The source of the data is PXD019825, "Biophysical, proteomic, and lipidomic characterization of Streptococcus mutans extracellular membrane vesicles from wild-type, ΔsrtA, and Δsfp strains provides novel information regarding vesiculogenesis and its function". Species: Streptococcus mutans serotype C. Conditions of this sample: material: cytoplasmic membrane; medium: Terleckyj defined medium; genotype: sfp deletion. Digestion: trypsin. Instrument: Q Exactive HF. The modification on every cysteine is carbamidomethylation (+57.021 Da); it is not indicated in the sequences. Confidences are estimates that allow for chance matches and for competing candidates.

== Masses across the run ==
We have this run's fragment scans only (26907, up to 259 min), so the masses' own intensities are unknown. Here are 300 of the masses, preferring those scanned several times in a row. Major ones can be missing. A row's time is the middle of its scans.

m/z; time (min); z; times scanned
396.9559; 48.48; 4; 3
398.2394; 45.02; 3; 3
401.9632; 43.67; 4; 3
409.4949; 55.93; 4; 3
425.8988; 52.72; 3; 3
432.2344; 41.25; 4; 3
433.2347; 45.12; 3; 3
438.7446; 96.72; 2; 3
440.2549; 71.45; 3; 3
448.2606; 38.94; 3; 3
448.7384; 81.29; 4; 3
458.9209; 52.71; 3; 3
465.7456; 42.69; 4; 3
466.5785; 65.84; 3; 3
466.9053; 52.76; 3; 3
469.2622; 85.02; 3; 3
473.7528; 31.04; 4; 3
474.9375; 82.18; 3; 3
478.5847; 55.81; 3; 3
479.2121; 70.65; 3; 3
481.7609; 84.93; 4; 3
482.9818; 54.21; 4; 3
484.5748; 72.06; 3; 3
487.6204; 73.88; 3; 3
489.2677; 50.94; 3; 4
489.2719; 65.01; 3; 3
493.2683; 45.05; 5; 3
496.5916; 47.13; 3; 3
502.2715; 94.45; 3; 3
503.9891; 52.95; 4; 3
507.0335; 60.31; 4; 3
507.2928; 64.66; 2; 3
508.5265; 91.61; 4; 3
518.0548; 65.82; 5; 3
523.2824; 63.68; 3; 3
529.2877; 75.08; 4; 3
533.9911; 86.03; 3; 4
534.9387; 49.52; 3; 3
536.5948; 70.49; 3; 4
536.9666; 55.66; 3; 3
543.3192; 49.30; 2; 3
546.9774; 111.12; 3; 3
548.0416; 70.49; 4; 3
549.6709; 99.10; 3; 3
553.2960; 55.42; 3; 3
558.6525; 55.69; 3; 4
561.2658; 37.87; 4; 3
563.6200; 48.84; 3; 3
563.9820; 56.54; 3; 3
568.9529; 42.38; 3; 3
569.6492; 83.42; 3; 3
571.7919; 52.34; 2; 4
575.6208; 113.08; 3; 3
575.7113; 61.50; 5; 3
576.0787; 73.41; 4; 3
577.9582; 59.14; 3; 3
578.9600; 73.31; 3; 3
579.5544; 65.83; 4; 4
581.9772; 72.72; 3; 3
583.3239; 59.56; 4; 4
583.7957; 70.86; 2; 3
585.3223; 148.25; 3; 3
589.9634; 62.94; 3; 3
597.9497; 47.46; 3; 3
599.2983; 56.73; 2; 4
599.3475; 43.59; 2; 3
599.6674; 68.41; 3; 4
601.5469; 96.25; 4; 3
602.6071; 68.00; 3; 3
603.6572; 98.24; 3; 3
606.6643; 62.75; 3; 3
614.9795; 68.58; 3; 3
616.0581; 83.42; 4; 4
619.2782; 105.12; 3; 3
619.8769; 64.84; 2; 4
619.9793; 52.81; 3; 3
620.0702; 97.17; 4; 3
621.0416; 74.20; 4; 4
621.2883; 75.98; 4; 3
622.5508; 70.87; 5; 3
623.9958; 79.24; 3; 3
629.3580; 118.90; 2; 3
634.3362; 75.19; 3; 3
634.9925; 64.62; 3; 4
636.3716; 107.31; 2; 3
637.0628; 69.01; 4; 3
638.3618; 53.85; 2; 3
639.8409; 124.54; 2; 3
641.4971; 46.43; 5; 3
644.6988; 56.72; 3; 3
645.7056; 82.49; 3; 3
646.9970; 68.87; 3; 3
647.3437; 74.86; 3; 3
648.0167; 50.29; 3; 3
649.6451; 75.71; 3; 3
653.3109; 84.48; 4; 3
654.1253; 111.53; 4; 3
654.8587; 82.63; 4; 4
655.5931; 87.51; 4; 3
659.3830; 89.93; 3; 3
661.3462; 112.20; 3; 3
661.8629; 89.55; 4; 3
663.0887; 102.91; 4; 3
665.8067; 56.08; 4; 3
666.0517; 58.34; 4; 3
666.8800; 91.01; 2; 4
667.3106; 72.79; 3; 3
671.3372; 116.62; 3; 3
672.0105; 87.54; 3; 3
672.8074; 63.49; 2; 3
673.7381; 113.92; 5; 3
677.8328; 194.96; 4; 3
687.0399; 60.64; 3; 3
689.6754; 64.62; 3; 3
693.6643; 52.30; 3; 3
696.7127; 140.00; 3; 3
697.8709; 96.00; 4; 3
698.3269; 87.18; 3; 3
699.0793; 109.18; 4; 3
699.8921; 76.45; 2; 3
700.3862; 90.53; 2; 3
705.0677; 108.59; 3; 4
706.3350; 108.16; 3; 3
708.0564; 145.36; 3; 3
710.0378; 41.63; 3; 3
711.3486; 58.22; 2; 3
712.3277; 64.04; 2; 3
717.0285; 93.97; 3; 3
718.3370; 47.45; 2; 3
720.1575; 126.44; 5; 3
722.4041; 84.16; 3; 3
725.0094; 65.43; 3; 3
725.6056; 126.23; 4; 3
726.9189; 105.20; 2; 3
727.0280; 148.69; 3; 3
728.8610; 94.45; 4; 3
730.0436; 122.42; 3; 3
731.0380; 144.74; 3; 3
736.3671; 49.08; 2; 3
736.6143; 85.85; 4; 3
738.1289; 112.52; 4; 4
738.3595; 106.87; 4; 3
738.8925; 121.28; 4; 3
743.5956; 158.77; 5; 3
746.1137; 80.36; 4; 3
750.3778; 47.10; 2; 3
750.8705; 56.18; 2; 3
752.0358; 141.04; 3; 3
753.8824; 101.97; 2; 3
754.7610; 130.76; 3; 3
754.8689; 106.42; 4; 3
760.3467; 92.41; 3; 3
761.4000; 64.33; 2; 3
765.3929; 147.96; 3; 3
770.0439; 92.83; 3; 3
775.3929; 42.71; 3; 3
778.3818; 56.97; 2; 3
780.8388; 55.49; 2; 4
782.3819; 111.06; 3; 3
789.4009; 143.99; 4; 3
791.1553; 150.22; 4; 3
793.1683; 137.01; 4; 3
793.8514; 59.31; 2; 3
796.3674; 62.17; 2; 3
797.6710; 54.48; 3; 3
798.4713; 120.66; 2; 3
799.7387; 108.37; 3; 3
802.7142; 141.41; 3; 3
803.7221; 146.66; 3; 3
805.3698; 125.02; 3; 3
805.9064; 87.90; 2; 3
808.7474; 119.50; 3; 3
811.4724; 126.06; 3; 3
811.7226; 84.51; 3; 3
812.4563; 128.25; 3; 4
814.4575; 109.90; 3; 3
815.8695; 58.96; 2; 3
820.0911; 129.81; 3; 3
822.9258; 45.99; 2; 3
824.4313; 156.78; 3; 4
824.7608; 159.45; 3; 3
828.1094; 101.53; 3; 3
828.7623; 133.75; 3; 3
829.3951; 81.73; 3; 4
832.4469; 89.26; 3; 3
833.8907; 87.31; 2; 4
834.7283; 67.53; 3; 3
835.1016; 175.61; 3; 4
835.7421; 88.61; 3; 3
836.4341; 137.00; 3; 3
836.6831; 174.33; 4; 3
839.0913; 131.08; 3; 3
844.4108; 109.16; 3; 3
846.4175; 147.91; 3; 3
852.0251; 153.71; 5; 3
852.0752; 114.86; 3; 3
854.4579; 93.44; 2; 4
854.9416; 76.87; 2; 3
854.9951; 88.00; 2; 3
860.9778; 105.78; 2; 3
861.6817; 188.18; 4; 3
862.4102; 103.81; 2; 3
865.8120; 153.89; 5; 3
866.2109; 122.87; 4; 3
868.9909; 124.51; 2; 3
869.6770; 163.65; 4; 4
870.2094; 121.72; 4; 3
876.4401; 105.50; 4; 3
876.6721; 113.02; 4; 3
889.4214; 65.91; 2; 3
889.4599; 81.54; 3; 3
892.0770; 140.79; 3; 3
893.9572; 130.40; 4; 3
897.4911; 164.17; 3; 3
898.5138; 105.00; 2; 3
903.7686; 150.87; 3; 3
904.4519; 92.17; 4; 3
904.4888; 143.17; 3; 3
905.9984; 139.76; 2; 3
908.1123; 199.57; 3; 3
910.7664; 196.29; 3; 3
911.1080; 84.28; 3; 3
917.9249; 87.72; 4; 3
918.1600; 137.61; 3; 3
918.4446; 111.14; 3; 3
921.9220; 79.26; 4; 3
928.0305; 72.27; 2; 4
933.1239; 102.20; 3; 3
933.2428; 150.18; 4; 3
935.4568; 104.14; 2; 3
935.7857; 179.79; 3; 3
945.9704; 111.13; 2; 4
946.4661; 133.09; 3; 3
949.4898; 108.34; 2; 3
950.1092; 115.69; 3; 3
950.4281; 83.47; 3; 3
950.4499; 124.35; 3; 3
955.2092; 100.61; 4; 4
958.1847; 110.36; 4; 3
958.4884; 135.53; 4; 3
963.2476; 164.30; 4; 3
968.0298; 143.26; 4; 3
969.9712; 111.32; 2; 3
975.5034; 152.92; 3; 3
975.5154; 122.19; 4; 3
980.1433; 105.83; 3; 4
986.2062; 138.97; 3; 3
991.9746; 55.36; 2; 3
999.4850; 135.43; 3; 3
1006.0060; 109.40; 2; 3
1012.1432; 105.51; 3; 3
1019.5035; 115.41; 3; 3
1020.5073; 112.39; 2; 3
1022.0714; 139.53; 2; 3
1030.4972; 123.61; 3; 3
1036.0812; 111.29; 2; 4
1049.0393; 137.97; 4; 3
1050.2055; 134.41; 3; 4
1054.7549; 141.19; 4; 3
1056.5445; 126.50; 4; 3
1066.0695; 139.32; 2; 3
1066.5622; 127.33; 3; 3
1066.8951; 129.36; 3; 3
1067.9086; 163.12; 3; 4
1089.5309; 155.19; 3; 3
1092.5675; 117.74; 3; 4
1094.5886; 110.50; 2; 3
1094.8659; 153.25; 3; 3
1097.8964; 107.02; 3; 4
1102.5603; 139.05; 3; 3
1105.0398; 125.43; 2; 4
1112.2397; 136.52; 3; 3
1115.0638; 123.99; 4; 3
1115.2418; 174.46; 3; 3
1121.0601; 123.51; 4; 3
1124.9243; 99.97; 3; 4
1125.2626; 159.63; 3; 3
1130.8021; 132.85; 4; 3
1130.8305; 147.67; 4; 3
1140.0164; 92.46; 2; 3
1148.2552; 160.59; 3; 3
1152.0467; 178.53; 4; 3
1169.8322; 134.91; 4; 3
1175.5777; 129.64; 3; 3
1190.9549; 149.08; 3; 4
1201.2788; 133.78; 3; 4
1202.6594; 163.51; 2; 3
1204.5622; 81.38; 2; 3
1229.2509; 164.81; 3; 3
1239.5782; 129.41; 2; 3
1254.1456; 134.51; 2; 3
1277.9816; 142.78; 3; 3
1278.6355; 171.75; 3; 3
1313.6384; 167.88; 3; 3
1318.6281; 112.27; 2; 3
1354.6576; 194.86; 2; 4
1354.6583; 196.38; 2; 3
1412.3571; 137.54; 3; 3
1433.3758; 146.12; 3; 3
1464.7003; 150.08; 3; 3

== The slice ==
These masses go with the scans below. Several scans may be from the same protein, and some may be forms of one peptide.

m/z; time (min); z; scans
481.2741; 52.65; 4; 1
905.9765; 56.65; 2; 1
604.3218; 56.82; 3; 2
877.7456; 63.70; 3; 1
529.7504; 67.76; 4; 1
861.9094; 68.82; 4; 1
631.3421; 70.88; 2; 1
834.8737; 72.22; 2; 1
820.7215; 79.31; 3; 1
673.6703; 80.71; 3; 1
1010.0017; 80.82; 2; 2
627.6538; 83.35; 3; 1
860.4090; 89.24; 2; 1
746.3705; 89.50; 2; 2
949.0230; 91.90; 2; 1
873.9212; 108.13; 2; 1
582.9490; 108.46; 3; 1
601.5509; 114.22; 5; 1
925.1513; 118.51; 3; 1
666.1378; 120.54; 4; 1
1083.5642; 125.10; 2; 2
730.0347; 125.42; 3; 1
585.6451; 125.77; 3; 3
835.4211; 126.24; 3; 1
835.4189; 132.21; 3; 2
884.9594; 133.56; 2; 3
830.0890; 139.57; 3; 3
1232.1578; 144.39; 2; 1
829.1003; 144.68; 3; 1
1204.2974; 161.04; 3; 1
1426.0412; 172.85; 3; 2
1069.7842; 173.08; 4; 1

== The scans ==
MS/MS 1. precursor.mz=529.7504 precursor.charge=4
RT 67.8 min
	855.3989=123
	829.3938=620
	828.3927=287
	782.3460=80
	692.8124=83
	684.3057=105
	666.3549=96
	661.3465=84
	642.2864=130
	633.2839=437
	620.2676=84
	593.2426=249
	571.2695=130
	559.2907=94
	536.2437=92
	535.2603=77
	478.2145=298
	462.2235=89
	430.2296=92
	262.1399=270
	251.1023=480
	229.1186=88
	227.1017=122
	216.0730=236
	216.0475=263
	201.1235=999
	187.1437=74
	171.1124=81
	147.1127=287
Peak labels: y1+ +K at 147.11; b3++ +RMI at 201.12; b5+ +LM[+15.9949] at 661.35; b7++ +FD at 462.22
Rank 1: RMILM[+15.9949]FDM[+15.9949]PTDTAEERK
Est. probability: 0.50
Could also be: RM[+15.9949]ILMFDM[+15.9949]PTDTAEERK - 0.25
Same sequence; the site is what is uncertain.

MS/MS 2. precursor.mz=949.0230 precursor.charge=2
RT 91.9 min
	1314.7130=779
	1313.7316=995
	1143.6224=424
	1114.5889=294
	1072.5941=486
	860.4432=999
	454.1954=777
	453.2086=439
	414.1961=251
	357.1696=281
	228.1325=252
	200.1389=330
Peak labels: y8+ at 860.44; y10+ +VI at 1072.59; y11+ +A at 1143.62; y13+ +GL at 1313.73; b2+ +QV at 228.13; b4-H2O+ at 453.21; b4-NH3+ at 454.20; a2+ at 200.14; int. QDIG at 414.20
Rank 1: QVQDIGLAVIGQSNDLVK
Est. probability: 0.90

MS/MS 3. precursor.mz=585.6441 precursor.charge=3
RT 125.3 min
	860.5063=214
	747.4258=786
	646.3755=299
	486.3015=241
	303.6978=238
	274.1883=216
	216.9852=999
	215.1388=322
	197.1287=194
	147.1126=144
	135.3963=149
Peak labels: y1+ +K at 147.11; y6+ at 646.38; y7+ +T at 747.43; y8+ +L at 860.51; a2+ at 215.14
Rank 1: EIDTFAFALTGLVTEK
Est. probability: 0.90

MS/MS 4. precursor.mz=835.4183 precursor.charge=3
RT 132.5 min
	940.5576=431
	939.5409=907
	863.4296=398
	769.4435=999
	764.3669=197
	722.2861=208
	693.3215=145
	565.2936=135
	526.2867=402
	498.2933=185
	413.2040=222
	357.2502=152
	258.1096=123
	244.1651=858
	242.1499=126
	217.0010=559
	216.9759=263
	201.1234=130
Peak labels: y2+ +PK at 244.17; y3+ +I at 357.25; y7+ at 769.44; y9+ +GL at 939.54; b7+ at 722.29; int. SL at 201.12; int. LQ at 242.15; int. QE at 258.11; int. LPDS at 413.20; int. PDSII at 526.29
Rank 1: GMESLGM[+15.9949]ICSLQELGLPDSIIPK
Est. probability: 0.30
Could also be: GM[+15.9949]ESLGMICSLQELGLPDSIIPK - 0.30
Same sequence; the site is what is uncertain.

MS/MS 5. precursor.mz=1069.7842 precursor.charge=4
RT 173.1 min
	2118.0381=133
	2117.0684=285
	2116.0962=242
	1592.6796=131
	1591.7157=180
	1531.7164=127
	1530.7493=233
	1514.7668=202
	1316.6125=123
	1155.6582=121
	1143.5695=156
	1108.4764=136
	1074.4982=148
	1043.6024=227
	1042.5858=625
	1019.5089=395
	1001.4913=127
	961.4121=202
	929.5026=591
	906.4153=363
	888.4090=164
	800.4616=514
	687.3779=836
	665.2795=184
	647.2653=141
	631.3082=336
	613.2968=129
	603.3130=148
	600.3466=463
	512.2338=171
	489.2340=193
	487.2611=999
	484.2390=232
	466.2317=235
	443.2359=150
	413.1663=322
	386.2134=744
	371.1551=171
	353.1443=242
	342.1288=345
Peak labels: y3+ +PNR at 386.21; y4+ +T at 487.26; y5+ +I at 600.35; y6+ +S at 687.38; y7+ +L at 800.46; y8+ +E at 929.50; y9+ +I at 1042.59; y10+ +I at 1155.66; y13+ +DDE at 1514.77; y18+ at 2116.10; b6+ at 665.28; b8+ +QI at 906.42; b9+ +L at 1019.51; b6-H2O+ at 647.27; b8-H2O+ at 888.41; b9-H2O+ at 1001.49; int. PED at 342.13; int. PGES at 371.16; int. PEDA at 413.17; int. PGESI at 484.24; int. PYLD at 489.23; int. PEDAV at 512.23; int. PGESIF at 631.31
Rank 1: EYSDGIQILPEDAVPGESIFPYLDLDDEIIELSITPNR
Est. probability: 0.90

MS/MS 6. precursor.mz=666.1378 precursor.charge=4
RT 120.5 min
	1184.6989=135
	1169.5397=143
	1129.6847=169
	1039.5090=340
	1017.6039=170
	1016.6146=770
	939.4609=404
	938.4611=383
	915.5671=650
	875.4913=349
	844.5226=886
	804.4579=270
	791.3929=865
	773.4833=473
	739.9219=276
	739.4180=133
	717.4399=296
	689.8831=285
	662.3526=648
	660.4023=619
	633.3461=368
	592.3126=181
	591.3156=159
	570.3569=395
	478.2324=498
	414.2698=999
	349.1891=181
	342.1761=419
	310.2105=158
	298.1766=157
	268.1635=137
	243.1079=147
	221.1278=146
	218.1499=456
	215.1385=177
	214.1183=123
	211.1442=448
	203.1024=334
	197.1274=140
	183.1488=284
Peak labels: y2+ +AK at 218.15; y4+ +PV at 414.27; y6+ +GV at 570.36; y8+ +SF at 804.46; y9+ +A at 875.49; y12+ +PLV at 1184.70; b10+ at 938.46; b11+ +T at 1039.51; b13++ +LI at 633.35; b14++ +L at 689.88; b15++ +V at 739.42; int. PVA at 268.16; int. LVP at 310.21; b10+ M+1 at 939.46
Rank 1: HSTGGVGDKVTLILVPLVASFGVPVAK
Est. probability: 0.90
Another precursor seems to contribute: VNQIGTLTETFEAIEMAK, 3+, precursor 665.68. Ions: b2+ at 214.12; b3+ at 342.18; y3+ at 349.19; y4+ at 478.23; y5+ at 591.32; y6+ at 662.35; y7+ at 791.39

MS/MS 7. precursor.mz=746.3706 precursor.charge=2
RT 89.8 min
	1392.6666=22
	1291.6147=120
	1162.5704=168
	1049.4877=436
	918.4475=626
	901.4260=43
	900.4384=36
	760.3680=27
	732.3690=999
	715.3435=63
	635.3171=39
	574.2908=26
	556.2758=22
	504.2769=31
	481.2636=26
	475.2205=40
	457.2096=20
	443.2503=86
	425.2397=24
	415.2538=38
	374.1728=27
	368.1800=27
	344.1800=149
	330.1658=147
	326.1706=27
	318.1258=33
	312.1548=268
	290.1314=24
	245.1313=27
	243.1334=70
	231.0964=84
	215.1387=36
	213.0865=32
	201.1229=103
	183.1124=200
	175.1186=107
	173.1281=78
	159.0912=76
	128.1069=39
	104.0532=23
Peak labels: y1+ +R at 175.12; y4+ +TVE at 504.28; y5+ +M at 635.32; y6+ +P at 732.37; y7+ +W at 918.45; y8+ +M at 1049.49; y9+ +L at 1162.57; y10+ +E at 1291.61; y11+ +T at 1392.67; b2+ +VT at 201.12; b3+ +E at 330.17; b4+ +L at 443.25; b5+ +M at 574.29; b6+ +W at 760.37; y6-NH3+ at 715.34; y7-H2O+ at 900.44; y7-NH3+ at 901.43; b2-H2O+ at 183.11; b3-H2O+ at 312.15; b4-H2O+ at 425.24; b5-H2O+ at 556.28; a2+ at 173.13; a4+ at 415.25; int. TE-H2O at 213.09; int. EL-CO at 215.14; int. TE at 231.10; int. EL at 243.13; int. LM at 245.13; int. MW-CO at 290.13; int. MW at 318.13; int. TEL-H2O at 326.17; int. TEL at 344.18; int. ELM at 374.17; int. TELM at 475.22; imm. M at 104.05; imm. W at 159.09
Rank 1: VTELMWPMTVER
Est. probability: 0.99

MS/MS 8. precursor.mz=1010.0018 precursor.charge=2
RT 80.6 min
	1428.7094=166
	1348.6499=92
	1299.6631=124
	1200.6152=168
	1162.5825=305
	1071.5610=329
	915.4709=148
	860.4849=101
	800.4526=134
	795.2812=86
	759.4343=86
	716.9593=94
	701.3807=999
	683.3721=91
Peak labels: y7+ at 701.38; y8+ +V at 800.45; y9+ +D at 915.47; y11+ +GV at 1071.56; y12+ +E at 1200.62; y13+ +V at 1299.66; y14+ +E at 1428.71; y7-H2O+ at 683.37
Rank 1: MSTTGIEVEGVDVPAEGLSK
Est. probability: 0.90

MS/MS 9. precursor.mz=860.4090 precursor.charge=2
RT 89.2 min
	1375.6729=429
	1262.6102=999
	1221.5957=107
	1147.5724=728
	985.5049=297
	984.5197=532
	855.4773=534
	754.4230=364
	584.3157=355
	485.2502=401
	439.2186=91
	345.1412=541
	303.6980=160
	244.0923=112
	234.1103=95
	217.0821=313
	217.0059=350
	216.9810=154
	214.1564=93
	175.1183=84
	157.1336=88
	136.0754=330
Peak labels: y1+ +R at 175.12; y3+ +FY at 485.25; y4+ +V at 584.32; y6+ +GI at 754.42; y7+ +T at 855.48; y8+ +E at 984.52; y9+ +Y at 1147.57; y10+ +D at 1262.61; y11+ +L at 1375.67; b2+ +TD at 217.08; b3+ +Q at 345.14; int. DQ at 244.09; imm. Y at 136.08
Rank 1: TDQLDYETGIVFYR
Est. probability: 0.90

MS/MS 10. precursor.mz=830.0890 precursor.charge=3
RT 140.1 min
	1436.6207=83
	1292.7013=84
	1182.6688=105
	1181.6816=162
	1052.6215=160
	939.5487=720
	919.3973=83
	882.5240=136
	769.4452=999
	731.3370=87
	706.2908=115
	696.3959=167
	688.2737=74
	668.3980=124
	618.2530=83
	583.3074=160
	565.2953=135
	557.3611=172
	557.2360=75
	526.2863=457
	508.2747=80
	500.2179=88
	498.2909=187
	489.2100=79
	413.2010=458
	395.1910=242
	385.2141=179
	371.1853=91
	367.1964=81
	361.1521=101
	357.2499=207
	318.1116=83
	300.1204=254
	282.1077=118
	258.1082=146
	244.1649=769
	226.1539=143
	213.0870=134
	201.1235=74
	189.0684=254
Peak labels: y2+ +PK at 244.16; y3+ +I at 357.25; y5+ +SI at 557.36; y7+ +PD at 769.45; y8+ +L at 882.52; y9+ +G at 939.55; y10+ +L at 1052.62; y11+ +E at 1181.68; b2+ +GM at 189.07; b3+ +E at 318.11; b7+ at 706.29; b13+ at 1436.62; y2-H2O+ at 226.15; y12-NH3+ at 1292.70; b5-H2O+ at 500.22; b6-H2O+ at 557.24; b7-H2O+ at 688.27; int. SL at 201.12; int. PD at 213.09; int. QE at 258.11; int. PDS-H2O at 282.11; int. PDS at 300.12; int. ICS at 361.15; int. LPDS at 413.20; int. CSLQ at 489.21; int. PDSII at 526.29
Rank 1: GMESLGMICSLQELGLPDSIIPK
Est. probability: 0.99

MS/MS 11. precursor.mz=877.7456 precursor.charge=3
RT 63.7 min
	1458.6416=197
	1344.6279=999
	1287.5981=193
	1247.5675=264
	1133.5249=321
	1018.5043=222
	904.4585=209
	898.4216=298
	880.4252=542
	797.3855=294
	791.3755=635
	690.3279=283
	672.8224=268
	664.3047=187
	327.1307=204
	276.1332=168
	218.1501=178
Peak labels: y2+ +AK at 218.15; y6+ at 690.33; y7+ +T at 791.38; y8+ +L at 904.46; y9+ +N at 1018.50; y10+ +D at 1133.52; y11+ +N at 1247.57; y12+ +P at 1344.63; y12++ at 672.82; y13+ +N at 1458.64; b7+ at 797.39; b8+ +T at 898.42; b11+ +FQN at 1287.60; y12-NH3++ at 664.30; b8-H2O+ at 880.43; int. FQ at 276.13; int. PND at 327.13
Rank 1: KSM[+15.9949]AYSLTFQNPNDNLTDEEVAK
Est. probability: 0.99

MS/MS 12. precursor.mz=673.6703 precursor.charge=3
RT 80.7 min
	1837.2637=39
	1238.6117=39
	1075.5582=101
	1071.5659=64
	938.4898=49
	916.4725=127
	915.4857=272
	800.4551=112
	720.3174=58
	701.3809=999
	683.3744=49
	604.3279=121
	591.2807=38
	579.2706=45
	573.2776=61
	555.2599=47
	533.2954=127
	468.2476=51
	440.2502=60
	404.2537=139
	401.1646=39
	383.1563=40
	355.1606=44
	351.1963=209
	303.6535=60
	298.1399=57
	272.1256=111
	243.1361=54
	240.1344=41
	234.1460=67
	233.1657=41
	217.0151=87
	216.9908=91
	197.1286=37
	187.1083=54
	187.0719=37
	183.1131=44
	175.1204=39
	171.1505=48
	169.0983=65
The same neutral mass as scan 8, in a different charge state and at about the same time. Recurring here: that scan's y7+, y8+, y9+ and y11+.
Peak labels: y2+ +SK at 234.15; y4+ +GL at 404.25; y5+ +E at 533.30; y6+ +A at 604.33; y7+ +P at 701.38; y7++ at 351.20; y8+ +V at 800.46; y9+ +D at 915.49; y11+ +GV at 1071.57; b6+ at 591.28; b7+ +E at 720.32; y7-H2O+ at 683.37; b6-H2O+ at 573.28; int. PA at 169.10; int. EG at 187.07; int. VP at 197.13; int. IE at 243.14; int. GVD at 272.13; int. PAE at 298.14; int. PAEG at 355.16; int. PAEGL at 468.25
Rank 1: MSTTGIEVEGVDVPAEGLSK
Est. probability: 0.99

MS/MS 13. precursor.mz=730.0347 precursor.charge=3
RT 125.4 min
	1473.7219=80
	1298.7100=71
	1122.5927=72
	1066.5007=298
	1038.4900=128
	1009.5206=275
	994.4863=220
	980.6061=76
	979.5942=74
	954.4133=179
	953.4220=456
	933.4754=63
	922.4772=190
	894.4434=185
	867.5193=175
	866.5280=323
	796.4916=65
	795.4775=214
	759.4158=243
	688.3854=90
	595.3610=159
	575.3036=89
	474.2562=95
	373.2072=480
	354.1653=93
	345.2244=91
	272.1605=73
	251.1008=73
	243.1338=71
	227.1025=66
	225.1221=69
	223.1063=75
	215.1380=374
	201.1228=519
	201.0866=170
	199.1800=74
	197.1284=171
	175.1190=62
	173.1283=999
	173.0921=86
Peak labels: y3+ +PEK at 373.21; y4+ +T at 474.26; y5+ +T at 575.30; y6+ +L at 688.39; y7+ +A at 759.42; y8+ +Y at 922.48; y9+ +S at 1009.52; y10+ +I at 1122.59; y13+ +SE[+21.9819]I at 1473.72; y17++ at 894.44; y19++ +AE at 994.49; b2+ +SL at 201.12; b3+ +A at 272.16; b10+ at 953.42; b11+ +I at 1066.50; a2+ at 173.13; int. AE-CO at 173.09; int. LT-H2O at 197.13; int. AE at 201.09; int. LT at 215.14; int. SY-CO at 223.11; int. PE at 227.10; int. SY at 251.10
Rank 1: SLAEGSGLSEIISYALTTPEK with a sodium ion in place of a proton (+21.982 Da); the site is not settled
Est. probability: 0.90

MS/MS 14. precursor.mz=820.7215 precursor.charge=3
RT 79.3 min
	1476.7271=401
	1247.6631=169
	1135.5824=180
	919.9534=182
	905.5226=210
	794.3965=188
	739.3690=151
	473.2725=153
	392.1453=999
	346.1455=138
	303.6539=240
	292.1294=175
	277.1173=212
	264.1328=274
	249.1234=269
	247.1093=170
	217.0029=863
Peak labels: y5+ at 473.27; y8+ +LYR at 905.52; y11+ +LND at 1247.66; y14+ +GGD at 1476.73; y17++ +AYQ at 919.95; b2+ +FE at 277.12; b3+ +D at 392.15; y15-NH3++ at 794.40; a2+ at 249.12; int. YQ-CO at 264.13; int. YQ at 292.13; int. DMV at 346.15
Rank 1: FEDMVAYQGGDLNDLYRPSAAK
Est. probability: 0.90

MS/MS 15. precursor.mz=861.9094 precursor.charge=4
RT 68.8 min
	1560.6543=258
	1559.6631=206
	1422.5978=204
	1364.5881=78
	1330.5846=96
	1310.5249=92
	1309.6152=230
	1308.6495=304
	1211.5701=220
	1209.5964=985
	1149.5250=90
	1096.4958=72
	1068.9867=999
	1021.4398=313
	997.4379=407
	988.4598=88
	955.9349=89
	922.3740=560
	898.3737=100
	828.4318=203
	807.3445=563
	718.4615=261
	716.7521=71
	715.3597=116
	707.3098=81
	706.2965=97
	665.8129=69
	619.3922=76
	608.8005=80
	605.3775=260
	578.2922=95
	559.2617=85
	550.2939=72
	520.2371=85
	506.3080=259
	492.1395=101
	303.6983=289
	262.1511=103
Peak labels: y2+ +SR at 262.15; y4+ +EE at 520.24; y6+ +GE at 706.30; y7+ +T at 807.34; y8+ +D at 922.37; y9+ +V at 1021.44; y12+ +LCQ at 1422.60; y13+ +H at 1559.66; y16++ +THL at 955.93; y18++ +PE at 1068.99; b5+ at 506.31; b6+ +V at 605.38; b7+ +L at 718.46; b11+ at 1209.60; b12+ +V at 1308.65; int. SCED at 492.14; int. PETHL at 578.29; y13+ M+1 at 1560.65
Rank 1: LVVGHVLSCEDVPETHLHLCQVDTGEEESR
Est. probability: 0.90

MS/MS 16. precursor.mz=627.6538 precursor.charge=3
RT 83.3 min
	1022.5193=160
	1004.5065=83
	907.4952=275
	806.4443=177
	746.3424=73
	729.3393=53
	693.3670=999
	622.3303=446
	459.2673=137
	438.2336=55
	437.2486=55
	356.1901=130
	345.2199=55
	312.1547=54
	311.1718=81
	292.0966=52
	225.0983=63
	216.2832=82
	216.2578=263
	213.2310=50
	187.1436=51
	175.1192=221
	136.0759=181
Peak labels: y1+ +R at 175.12; y3+ +VA at 345.22; y4+ +N at 459.27; y5+ +Y at 622.33; y6+ +A at 693.37; y7+ +I at 806.44; y8+ +T at 907.50; y9+ +D at 1022.52; b3+ +QNI at 356.19; b7+ at 746.34; y9-H2O+ at 1004.51; b2-H2O+ at 225.10; b4-H2O+ at 437.25; b4-NH3+ at 438.23; int. SGM[+15.9949] at 292.10; imm. Y at 136.08
Rank 1: QNIVSGM[+15.9949]LDTIAYNVAR
Est. probability: 0.99

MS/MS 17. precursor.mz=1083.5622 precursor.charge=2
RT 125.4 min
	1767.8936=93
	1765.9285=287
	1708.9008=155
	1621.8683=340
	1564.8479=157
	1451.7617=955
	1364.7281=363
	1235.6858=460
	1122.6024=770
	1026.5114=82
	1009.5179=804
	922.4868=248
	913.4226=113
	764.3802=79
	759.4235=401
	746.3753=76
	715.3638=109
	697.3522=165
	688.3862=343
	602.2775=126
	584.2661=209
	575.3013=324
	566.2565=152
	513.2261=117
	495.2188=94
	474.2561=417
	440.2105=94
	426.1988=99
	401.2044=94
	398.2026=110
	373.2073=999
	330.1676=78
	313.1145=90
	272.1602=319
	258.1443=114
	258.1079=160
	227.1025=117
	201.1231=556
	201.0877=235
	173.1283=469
Against scan 13, this peptide measures about 21.97 Da lighter. Shared peaks include that scan's y3+, y4+, y5+, y6+, y7+, y8+, y9+ and y10+. Moved by the same mass: scan 13's y13+ to 1451.76.
Peak labels: y3+ +PEK at 373.21; y4+ +T at 474.26; y5+ +T at 575.30; y6+ +L at 688.39; y7+ +A at 759.42; y8+ +Y at 922.49; y9+ +S at 1009.52; y10+ +I at 1122.60; y11+ +I at 1235.69; y12+ +E at 1364.73; y13+ +S at 1451.76; y14+ +L at 1564.85; y15+ +G at 1621.87; y16+ +S at 1708.90; y17+ +G at 1765.93; b2+ +SL at 201.12; b3+ +A at 272.16; b4+ +E at 401.20; b7+ +GSG at 602.28; b8+ +L at 715.36; y2-H2O+ at 258.14; b5-H2O+ at 440.21; b7-H2O+ at 584.27; b8-H2O+ at 697.35; b10-H2O+ at 913.42; b11-H2O+ at 1026.51; a2+ at 173.13; int. AE at 201.09; int. PE at 227.10; int. AEG at 258.11; int. LSE at 330.17
Rank 1: SLAEGSGLSEIISYALTTPEK
Est. probability: 0.99

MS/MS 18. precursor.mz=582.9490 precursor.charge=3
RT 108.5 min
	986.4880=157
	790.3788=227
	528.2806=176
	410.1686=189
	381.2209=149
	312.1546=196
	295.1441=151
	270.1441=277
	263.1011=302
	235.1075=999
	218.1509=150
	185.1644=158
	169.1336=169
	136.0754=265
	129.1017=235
Peak labels: y2+ +AK at 218.15; y4+ +FY at 528.28; y6+ +DF at 790.38; y8+ +PV at 986.49; b2+ +DF at 263.10; y1-H2O+ at 129.10; a2+ at 235.11; int. TPA at 270.14; int. FF at 295.14; int. PVD at 312.15; int. DFF at 410.17; imm. Y at 136.08
Rank 1: DFQTPATPVDFFYAK
Est. probability: 0.90

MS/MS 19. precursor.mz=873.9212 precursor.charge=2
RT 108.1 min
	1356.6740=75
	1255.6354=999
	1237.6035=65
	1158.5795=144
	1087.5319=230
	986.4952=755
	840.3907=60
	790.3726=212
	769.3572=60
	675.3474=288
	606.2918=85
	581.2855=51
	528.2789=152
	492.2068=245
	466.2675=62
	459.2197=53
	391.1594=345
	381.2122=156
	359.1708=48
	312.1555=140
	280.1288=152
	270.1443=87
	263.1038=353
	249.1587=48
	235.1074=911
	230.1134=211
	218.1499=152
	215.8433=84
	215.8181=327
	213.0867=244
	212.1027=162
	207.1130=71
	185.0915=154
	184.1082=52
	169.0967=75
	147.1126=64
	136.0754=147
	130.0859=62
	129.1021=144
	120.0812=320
Same neutral mass as scan 18, at another charge and at about the same time. The peaks in common include that scan's b2+, y2+, y4+, y6+ and y8+.
Peak labels: y1+ +K at 147.11; y2+ +A at 218.15; y3+ +Y at 381.21; y4+ +F at 528.28; y5+ +F at 675.35; y6+ +D at 790.37; y8+ +PV at 986.50; y9+ +T at 1087.53; y10+ +A at 1158.58; y11+ +P at 1255.64; y12+ +T at 1356.67; b2+ +DF at 263.10; b3+ +Q at 391.16; b4+ +T at 492.21; y1-H2O+ at 129.10; y1-NH3+ at 130.09; b8-H2O+ at 840.39; a2+ at 235.11; int. PA at 169.10; int. QT-H2O at 212.10; int. QT at 230.11; int. TPA at 270.14; int. PVD at 312.16; int. PVDF at 459.22; int. PATPV at 466.27; int. PVDFF at 606.29; int. PVDFFY at 769.36; imm. F at 120.08; imm. Y at 136.08
Rank 1: DFQTPATPVDFFYAK
Est. probability: 0.99

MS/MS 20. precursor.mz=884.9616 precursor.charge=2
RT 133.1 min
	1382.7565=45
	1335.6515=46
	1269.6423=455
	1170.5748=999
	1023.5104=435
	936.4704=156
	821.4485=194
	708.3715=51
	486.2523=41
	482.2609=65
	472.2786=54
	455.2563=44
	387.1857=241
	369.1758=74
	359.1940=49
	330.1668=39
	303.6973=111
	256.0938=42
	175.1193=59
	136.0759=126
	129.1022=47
Peak labels: y1+ +R at 175.12; y6+ at 708.37; y7+ +I at 821.45; y8+ +D at 936.47; y9+ +S at 1023.51; y10+ +F at 1170.57; y11+ +V at 1269.64; b4+ at 387.19; b4-H2O+ at 369.18; b5-H2O+ at 482.26; a4+ at 359.19; int. TDL at 330.17
Rank 1: LGTDLVFSDIESVFAR
Est. probability: 0.99

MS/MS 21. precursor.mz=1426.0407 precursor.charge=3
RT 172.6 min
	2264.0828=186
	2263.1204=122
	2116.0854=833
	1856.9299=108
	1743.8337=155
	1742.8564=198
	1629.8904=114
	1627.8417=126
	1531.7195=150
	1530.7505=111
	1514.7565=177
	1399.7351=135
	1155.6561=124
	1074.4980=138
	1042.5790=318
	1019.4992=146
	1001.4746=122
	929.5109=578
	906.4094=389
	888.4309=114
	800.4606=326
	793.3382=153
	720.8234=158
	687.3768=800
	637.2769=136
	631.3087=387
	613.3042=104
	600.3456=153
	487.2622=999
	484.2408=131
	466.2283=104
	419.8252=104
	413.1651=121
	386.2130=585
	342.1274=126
The same neutral mass as scan 5, at another charge and at about the same time. Recurring here: that scan's y5+, y6+, y7+, y8+, y9+, y10+, y13+ and y18+.
Peak labels: y3+ +PNR at 386.21; y4+ +T at 487.26; y5+ +I at 600.35; y6+ +S at 687.38; y7+ +L at 800.46; y8+ +E at 929.51; y9+ +I at 1042.58; y10+ +I at 1155.66; y12+ +DE at 1399.74; y13+ +D at 1514.76; y14+ +L at 1627.84; y15+ +D at 1742.86; y18+ +PYL at 2116.09; y19+ +F at 2263.12; b7+ at 793.34; b8+ +I at 906.41; b9+ +L at 1019.50; b14+ at 1530.75; b9-H2O+ at 1001.47; int. PED at 342.13; int. PEDA at 413.17; int. PGESI at 484.24; int. PGESIF at 631.31
Rank 1: EYSDGIQILPEDAVPGESIFPYLDLDDEIIELSITPNR
Est. probability: 0.90

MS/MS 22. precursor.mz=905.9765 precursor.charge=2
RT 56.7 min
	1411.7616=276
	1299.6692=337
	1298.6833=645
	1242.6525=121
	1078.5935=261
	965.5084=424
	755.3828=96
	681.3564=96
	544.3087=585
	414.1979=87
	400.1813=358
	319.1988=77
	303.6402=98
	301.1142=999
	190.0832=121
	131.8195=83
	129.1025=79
Peak labels: y3+ +TAK at 319.20; y5+ +PQ at 544.31; y6+ +H at 681.36; y9+ +GQV at 965.51; y10+ +L at 1078.59; y12+ +GY at 1298.68; y13+ +I at 1411.76; b3+ +DGQ at 301.11; b4+ +V at 400.18; y1-H2O+ at 129.10
Rank 1: DGQVIGYLGQVHPQTAK
Est. probability: 0.99

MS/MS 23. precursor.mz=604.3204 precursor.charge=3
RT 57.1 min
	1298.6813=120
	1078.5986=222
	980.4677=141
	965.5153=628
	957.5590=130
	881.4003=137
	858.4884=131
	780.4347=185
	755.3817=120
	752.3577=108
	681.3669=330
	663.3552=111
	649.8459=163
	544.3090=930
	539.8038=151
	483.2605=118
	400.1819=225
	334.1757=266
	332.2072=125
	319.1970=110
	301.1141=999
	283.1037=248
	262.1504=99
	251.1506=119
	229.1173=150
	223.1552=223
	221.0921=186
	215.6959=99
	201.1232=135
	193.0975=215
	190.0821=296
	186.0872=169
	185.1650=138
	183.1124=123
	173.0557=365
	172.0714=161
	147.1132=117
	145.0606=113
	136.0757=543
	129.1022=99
The same neutral mass as scan 22, at another charge and at about the same time. The peaks in common include scan 22's b3+, b4+, y3+, y5+, y6+, y9+, y10+ and y12+.
Peak labels: y1+ +K at 147.11; y3+ +TA at 319.20; y5+ +PQ at 544.31; y6+ +H at 681.37; y7+ +V at 780.43; y9+ +GQ at 965.52; y9++ at 483.26; y10+ +L at 1078.60; y10++ at 539.80; y12+ +GY at 1298.68; y12++ at 649.85; b2+ +DG at 173.06; b3+ +Q at 301.11; b4+ +V at 400.18; y1-H2O+ at 129.10; y2-NH3+ at 201.12; y6-H2O+ at 663.36; b3-H2O+ at 283.10; a2+ at 145.06; int. GQ at 186.09; int. GY-CO at 193.10; int. GY at 221.09; int. IGY at 334.18; imm. Y at 136.08
Rank 1: DGQVIGYLGQVHPQTAK
Est. probability: 0.99

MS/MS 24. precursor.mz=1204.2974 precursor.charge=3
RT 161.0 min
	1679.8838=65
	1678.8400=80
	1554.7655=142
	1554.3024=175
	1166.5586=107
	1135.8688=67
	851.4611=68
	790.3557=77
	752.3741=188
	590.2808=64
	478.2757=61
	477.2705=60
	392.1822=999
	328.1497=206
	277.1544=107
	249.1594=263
Peak labels: y6+ at 752.37; y7+ +V at 851.46; b2+ +LY at 277.15; b3+ +D at 392.18; a2+ at 249.16; int. PET at 328.15; int. PETYV at 590.28
Rank 1: LYDIPETYVAELNLNALEAALKSDLVFEDITK
Est. probability: 0.60

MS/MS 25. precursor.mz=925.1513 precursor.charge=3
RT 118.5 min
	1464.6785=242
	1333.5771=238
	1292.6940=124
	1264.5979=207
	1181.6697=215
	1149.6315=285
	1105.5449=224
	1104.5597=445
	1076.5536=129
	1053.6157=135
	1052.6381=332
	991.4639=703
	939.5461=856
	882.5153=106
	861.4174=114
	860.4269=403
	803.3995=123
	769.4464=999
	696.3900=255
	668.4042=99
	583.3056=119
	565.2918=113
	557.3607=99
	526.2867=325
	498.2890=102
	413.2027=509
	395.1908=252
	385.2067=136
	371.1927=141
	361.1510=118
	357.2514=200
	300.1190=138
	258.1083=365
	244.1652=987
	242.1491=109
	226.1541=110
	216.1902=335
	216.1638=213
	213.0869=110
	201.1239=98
Against scan 10, this peptide measures about 285.19 Da heavier. Recurring here: scan 10's y2+, y3+, y5+, y7+, y8+, y9+, y10+ and y11+. Moved by the same mass: that scan's b7+ to 991.46 (b9+ here).
Peak labels: y2+ +PK at 244.17; y3+ +I at 357.25; y5+ +SI at 557.36; y7+ +PD at 769.45; y8+ +L at 882.52; y9+ +G at 939.55; y10+ +L at 1052.64; y11+ +E at 1181.67; b7+ at 803.40; b8+ +G at 860.43; b9+ +M at 991.46; b10+ +I at 1104.56; b11+ +C at 1264.60; b13+ +SL at 1464.68; b15++ +QE at 861.42; y2-H2O+ at 226.15; y12-NH3+ at 1292.69; a10+ at 1076.55; int. SL at 201.12; int. PD at 213.09; int. LQ at 242.15; int. QE at 258.11; int. PDS at 300.12; int. ICS at 361.15; int. LQE at 371.19; int. LPDS at 413.20; int. PDSII at 526.29
Rank 1: IRGM[+15.9949]ESLGMICSLQELGLPDSIIPK
Est. probability: 0.99

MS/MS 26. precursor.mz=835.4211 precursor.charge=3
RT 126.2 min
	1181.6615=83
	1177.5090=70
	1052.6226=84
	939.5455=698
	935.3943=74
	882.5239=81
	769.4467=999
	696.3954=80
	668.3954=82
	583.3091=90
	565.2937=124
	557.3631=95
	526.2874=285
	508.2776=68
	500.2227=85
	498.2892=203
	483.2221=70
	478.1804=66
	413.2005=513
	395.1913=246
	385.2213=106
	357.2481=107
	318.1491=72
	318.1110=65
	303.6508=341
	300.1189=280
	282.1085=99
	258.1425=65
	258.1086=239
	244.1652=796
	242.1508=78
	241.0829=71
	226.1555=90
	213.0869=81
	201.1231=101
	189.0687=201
Compared with scan 10, the neutral mass is about 16.00 Da heavier. Shared peaks include that scan's y2+, y3+, y5+, y7+, y8+, y9+, y10+ and y11+.
Peak labels: y2+ +PK at 244.17; y3+ +I at 357.25; y5+ +SI at 557.36; y7+ +PD at 769.45; y7++ at 385.22; y8+ +L at 882.52; y9+ +G at 939.55; y10+ +L at 1052.62; y11+ +E at 1181.66; b2+ +GM at 189.07; b3+ +E at 318.11; y2-H2O+ at 226.16; b5-H2O+ at 500.22; b11-H2O+ at 1177.51; int. SL at 201.12; int. PD at 213.09; int. LQ at 242.15; int. QE at 258.11; int. SLG at 258.14; int. PDS-H2O at 282.11; int. PDS at 300.12; int. LGM[+15.9949] at 318.15; int. LPDS at 413.20; int. GM[+15.9949]IC at 478.18; int. PDSII at 526.29
Rank 1: GMESLGM[+15.9949]ICSLQELGLPDSIIPK
Est. probability: 0.90

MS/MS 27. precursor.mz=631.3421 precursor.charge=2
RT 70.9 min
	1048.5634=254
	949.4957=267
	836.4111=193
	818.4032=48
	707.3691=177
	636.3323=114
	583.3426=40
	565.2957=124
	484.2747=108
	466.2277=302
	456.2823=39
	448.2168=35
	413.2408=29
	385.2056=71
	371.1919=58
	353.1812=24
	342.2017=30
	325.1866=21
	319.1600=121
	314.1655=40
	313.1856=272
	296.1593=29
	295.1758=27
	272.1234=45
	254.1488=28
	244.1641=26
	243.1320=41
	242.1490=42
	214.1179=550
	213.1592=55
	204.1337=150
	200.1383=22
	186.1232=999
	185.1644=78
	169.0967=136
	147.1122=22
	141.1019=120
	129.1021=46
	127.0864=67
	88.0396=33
Peak labels: y1+ +K at 147.11; y2+ +G at 204.13; y3+ +D at 319.16; y4+ +F at 466.23; y5+ +V at 565.30; y6+ +A at 636.33; y7+ +A at 707.37; y8+ +E at 836.41; y9+ +L at 949.50; y10+ +V at 1048.56; b2+ +NV at 214.12; b3+ +V at 313.19; y1-H2O+ at 129.10; y4-H2O+ at 448.22; y8-H2O+ at 818.40; b3-H2O+ at 295.18; b3-NH3+ at 296.16; a2+ at 186.12; int. VL-CO at 185.16; int. VL at 213.16; int. AAV at 242.15; int. LE at 243.13; int. EAA at 272.12; int. VLE at 342.20; int. EAAV at 371.19; int. LEAA at 385.21; int. VLEA at 413.24; imm. D at 88.04
Rank 1: NVVLEAAVFDGK
Est. probability: 0.99

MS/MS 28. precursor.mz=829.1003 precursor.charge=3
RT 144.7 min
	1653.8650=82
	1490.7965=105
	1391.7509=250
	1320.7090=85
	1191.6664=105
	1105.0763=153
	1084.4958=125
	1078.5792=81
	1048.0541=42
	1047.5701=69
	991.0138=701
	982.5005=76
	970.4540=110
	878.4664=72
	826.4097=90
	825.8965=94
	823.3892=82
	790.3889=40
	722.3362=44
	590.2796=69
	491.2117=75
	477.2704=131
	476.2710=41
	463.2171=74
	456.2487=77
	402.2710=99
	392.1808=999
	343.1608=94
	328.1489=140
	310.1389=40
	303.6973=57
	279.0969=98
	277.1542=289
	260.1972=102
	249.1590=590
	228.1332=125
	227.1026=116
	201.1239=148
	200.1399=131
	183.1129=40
Peak labels: no ion series assigned
Rank 1: none found

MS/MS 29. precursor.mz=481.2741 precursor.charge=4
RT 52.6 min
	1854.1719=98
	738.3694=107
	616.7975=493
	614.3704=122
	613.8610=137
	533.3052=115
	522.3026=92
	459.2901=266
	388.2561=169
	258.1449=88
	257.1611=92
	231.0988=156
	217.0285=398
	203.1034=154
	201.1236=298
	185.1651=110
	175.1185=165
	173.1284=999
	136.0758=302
Peak labels: y3+ +LQK at 388.26; y4+ +A at 459.29; b2+ +SL at 201.12; y2-H2O+ at 257.16; y2-NH3+ at 258.14; a2+ at 173.13; int. TE-CO at 203.10; int. TE at 231.10
Rank 1: SLTEIKEHLINGQALQK
Est. probability: 0.60

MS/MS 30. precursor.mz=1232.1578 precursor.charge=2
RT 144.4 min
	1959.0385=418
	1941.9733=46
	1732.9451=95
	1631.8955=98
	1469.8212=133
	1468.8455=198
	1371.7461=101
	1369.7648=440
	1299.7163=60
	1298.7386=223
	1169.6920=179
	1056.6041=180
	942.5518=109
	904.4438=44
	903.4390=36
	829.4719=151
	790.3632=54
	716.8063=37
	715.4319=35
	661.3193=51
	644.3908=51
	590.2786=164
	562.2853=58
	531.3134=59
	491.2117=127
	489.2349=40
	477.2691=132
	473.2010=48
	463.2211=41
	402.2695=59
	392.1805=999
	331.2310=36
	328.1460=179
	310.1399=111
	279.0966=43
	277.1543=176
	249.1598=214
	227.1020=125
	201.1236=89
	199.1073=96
Peak labels: y3+ +ALK at 331.23; y4+ +A at 402.27; y5+ +E at 531.31; y6+ +L at 644.39; y7+ +A at 715.43; y8+ +N at 829.47; y9+ +L at 942.55; y10+ +N at 1056.60; y11+ +L at 1169.69; y12+ +E at 1298.74; y13+ +A at 1369.76; y14+ +V at 1468.85; y15+ +Y at 1631.90; y16+ +T at 1732.95; y18+ +PE at 1959.04; b2+ +LY at 277.15; b3+ +D at 392.18; a2+ at 249.16; int. PE-CO at 199.11; int. PE at 227.10; int. YD at 279.10; int. YVAE at 463.22; int. YDIP at 489.23; int. PETY at 491.21; int. PETYV at 590.28; int. PETYVA at 661.32
Rank 1: LYDIPETYVAELNLNALEAALK
Est. probability: 0.99

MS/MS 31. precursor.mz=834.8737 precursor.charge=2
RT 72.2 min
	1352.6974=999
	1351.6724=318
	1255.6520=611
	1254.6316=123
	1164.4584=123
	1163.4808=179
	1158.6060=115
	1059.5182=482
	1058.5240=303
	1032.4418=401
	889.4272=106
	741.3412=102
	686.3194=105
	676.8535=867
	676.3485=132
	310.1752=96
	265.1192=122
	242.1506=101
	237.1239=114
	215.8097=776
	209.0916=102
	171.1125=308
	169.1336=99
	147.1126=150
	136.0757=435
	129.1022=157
Peak labels: y1+ +K at 147.11; y2+ +Y at 310.18; y5+ +NDF at 686.32; y8+ +TMN at 1032.44; y9+ +M at 1163.48; b2+ +IG at 171.11; b3+ +A at 242.15; y1-H2O+ at 129.10; imm. Y at 136.08
Rank 1: IGATYMTMNNDFYK
Est. probability: 0.99

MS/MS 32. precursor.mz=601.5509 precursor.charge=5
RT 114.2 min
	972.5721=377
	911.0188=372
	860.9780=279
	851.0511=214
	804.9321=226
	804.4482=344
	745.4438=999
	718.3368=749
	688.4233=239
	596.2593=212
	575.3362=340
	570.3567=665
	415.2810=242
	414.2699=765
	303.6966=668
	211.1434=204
Against scan 6, this peptide measures about 342.20 Da heavier. The peaks in common include scan 6's y4+, y6+ and y8+. Shifted by that mass, divided by the ion's charge: that scan's b14++ to 860.98 (b17++ here).
Peak labels: y4+ at 414.27; y6+ +GV at 570.36; y8+ +SF at 804.45; b17++ at 860.98
Rank 1: VDKHSTGGVGDKVTLILVPLVASFGVPVAK
Est. probability: 0.60

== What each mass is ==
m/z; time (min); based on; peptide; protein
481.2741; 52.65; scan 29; SLTEIKEHLINGQALQK (uncertain); pdp, if the peptide is right
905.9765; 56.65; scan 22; DGQVIGYLGQVHPQTAK; pheT
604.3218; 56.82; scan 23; DGQVIGYLGQVHPQTAK; pheT
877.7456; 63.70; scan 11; KSM[+15.9949]AYSLTFQNPNDNLTDEEVAK; pheT
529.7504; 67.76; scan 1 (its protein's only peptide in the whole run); RMILM[+15.9949]FDM[+15.9949]PTDTAEERK (uncertain); cas2, if the peptide is right (rests on one peptide)
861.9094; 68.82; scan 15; LVVGHVLSCEDVPETHLHLCQVDTGEEESR; pheT
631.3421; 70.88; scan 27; NVVLEAAVFDGK; pheT
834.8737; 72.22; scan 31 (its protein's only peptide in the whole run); IGATYMTMNNDFYK; Sugar ABC transporter substrate-binding protein (A0AAX1K1Y3) (rests on one peptide)
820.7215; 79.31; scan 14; FEDMVAYQGGDLNDLYRPSAAK; a variant or close relative of pdp
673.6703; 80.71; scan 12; MSTTGIEVEGVDVPAEGLSK; pheT
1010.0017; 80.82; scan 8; MSTTGIEVEGVDVPAEGLSK; pheT
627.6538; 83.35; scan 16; QNIVSGM[+15.9949]LDTIAYNVAR; pheT
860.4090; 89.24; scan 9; TDQLDYETGIVFYR; pdp
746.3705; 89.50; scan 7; VTELMWPMTVER; a variant or close relative of pheT
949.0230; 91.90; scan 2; QVQDIGLAVIGQSNDLVK; pdp
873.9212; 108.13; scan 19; DFQTPATPVDFFYAK; a variant or close relative of pheT
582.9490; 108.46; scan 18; DFQTPATPVDFFYAK; a variant or close relative of pheT
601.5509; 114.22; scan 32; VDKHSTGGVGDKVTLILVPLVASFGVPVAK (uncertain); pdp, if the peptide is right
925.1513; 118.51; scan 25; IRGM[+15.9949]ESLGMICSLQELGLPDSIIPK; pheT
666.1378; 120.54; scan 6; HSTGGVGDKVTLILVPLVASFGVPVAK; pdp
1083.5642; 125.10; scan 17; SLAEGSGLSEIISYALTTPEK; a variant or close relative of pheT
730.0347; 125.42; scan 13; SLAEGSGLSEIISYALTTPEK with a sodium ion in place of a proton (+21.982 Da); the site is not settled; a variant or close relative of pheT
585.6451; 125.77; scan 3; EIDTFAFALTGLVTEK; pheT
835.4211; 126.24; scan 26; GMESLGM[+15.9949]ICSLQELGLPDSIIPK; pheT
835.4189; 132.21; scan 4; GMESLGM[+15.9949]ICSLQELGLPDSIIPK (only a guess); pheT, if the peptide is right
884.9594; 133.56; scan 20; LGTDLVFSDIESVFAR; pheT
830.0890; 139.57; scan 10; GMESLGMICSLQELGLPDSIIPK; pheT
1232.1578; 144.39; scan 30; LYDIPETYVAELNLNALEAALK; a variant or close relative of pheT
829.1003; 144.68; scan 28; no label; -
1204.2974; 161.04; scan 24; LYDIPETYVAELNLNALEAALKSDLVFEDITK (uncertain); a variant or close relative of pheT, if the peptide is right
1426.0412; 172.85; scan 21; EYSDGIQILPEDAVPGESIFPYLDLDDEIIELSITPNR; pheT
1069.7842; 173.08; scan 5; EYSDGIQILPEDAVPGESIFPYLDLDDEIIELSITPNR; pheT

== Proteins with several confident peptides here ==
- Scans 2, 6, 9 and 14: 4 peptides of Pyrimidine-nucleoside phosphorylase (pdp, Q8DU33) or of its close relatives. Scans 29 and 32 may belong here too.
- Scans 3, 5, 7, 8, 10, 11, 12, 13, 15, 16, 17, 18, 19, 20, 21, 22, 23, 25, 26, 27 and 30: 15 peptides of Phenylalanine--tRNA ligase beta subunit (pheT, Q8CWX2) or of its close relatives. Scans 4 and 24 may belong here too.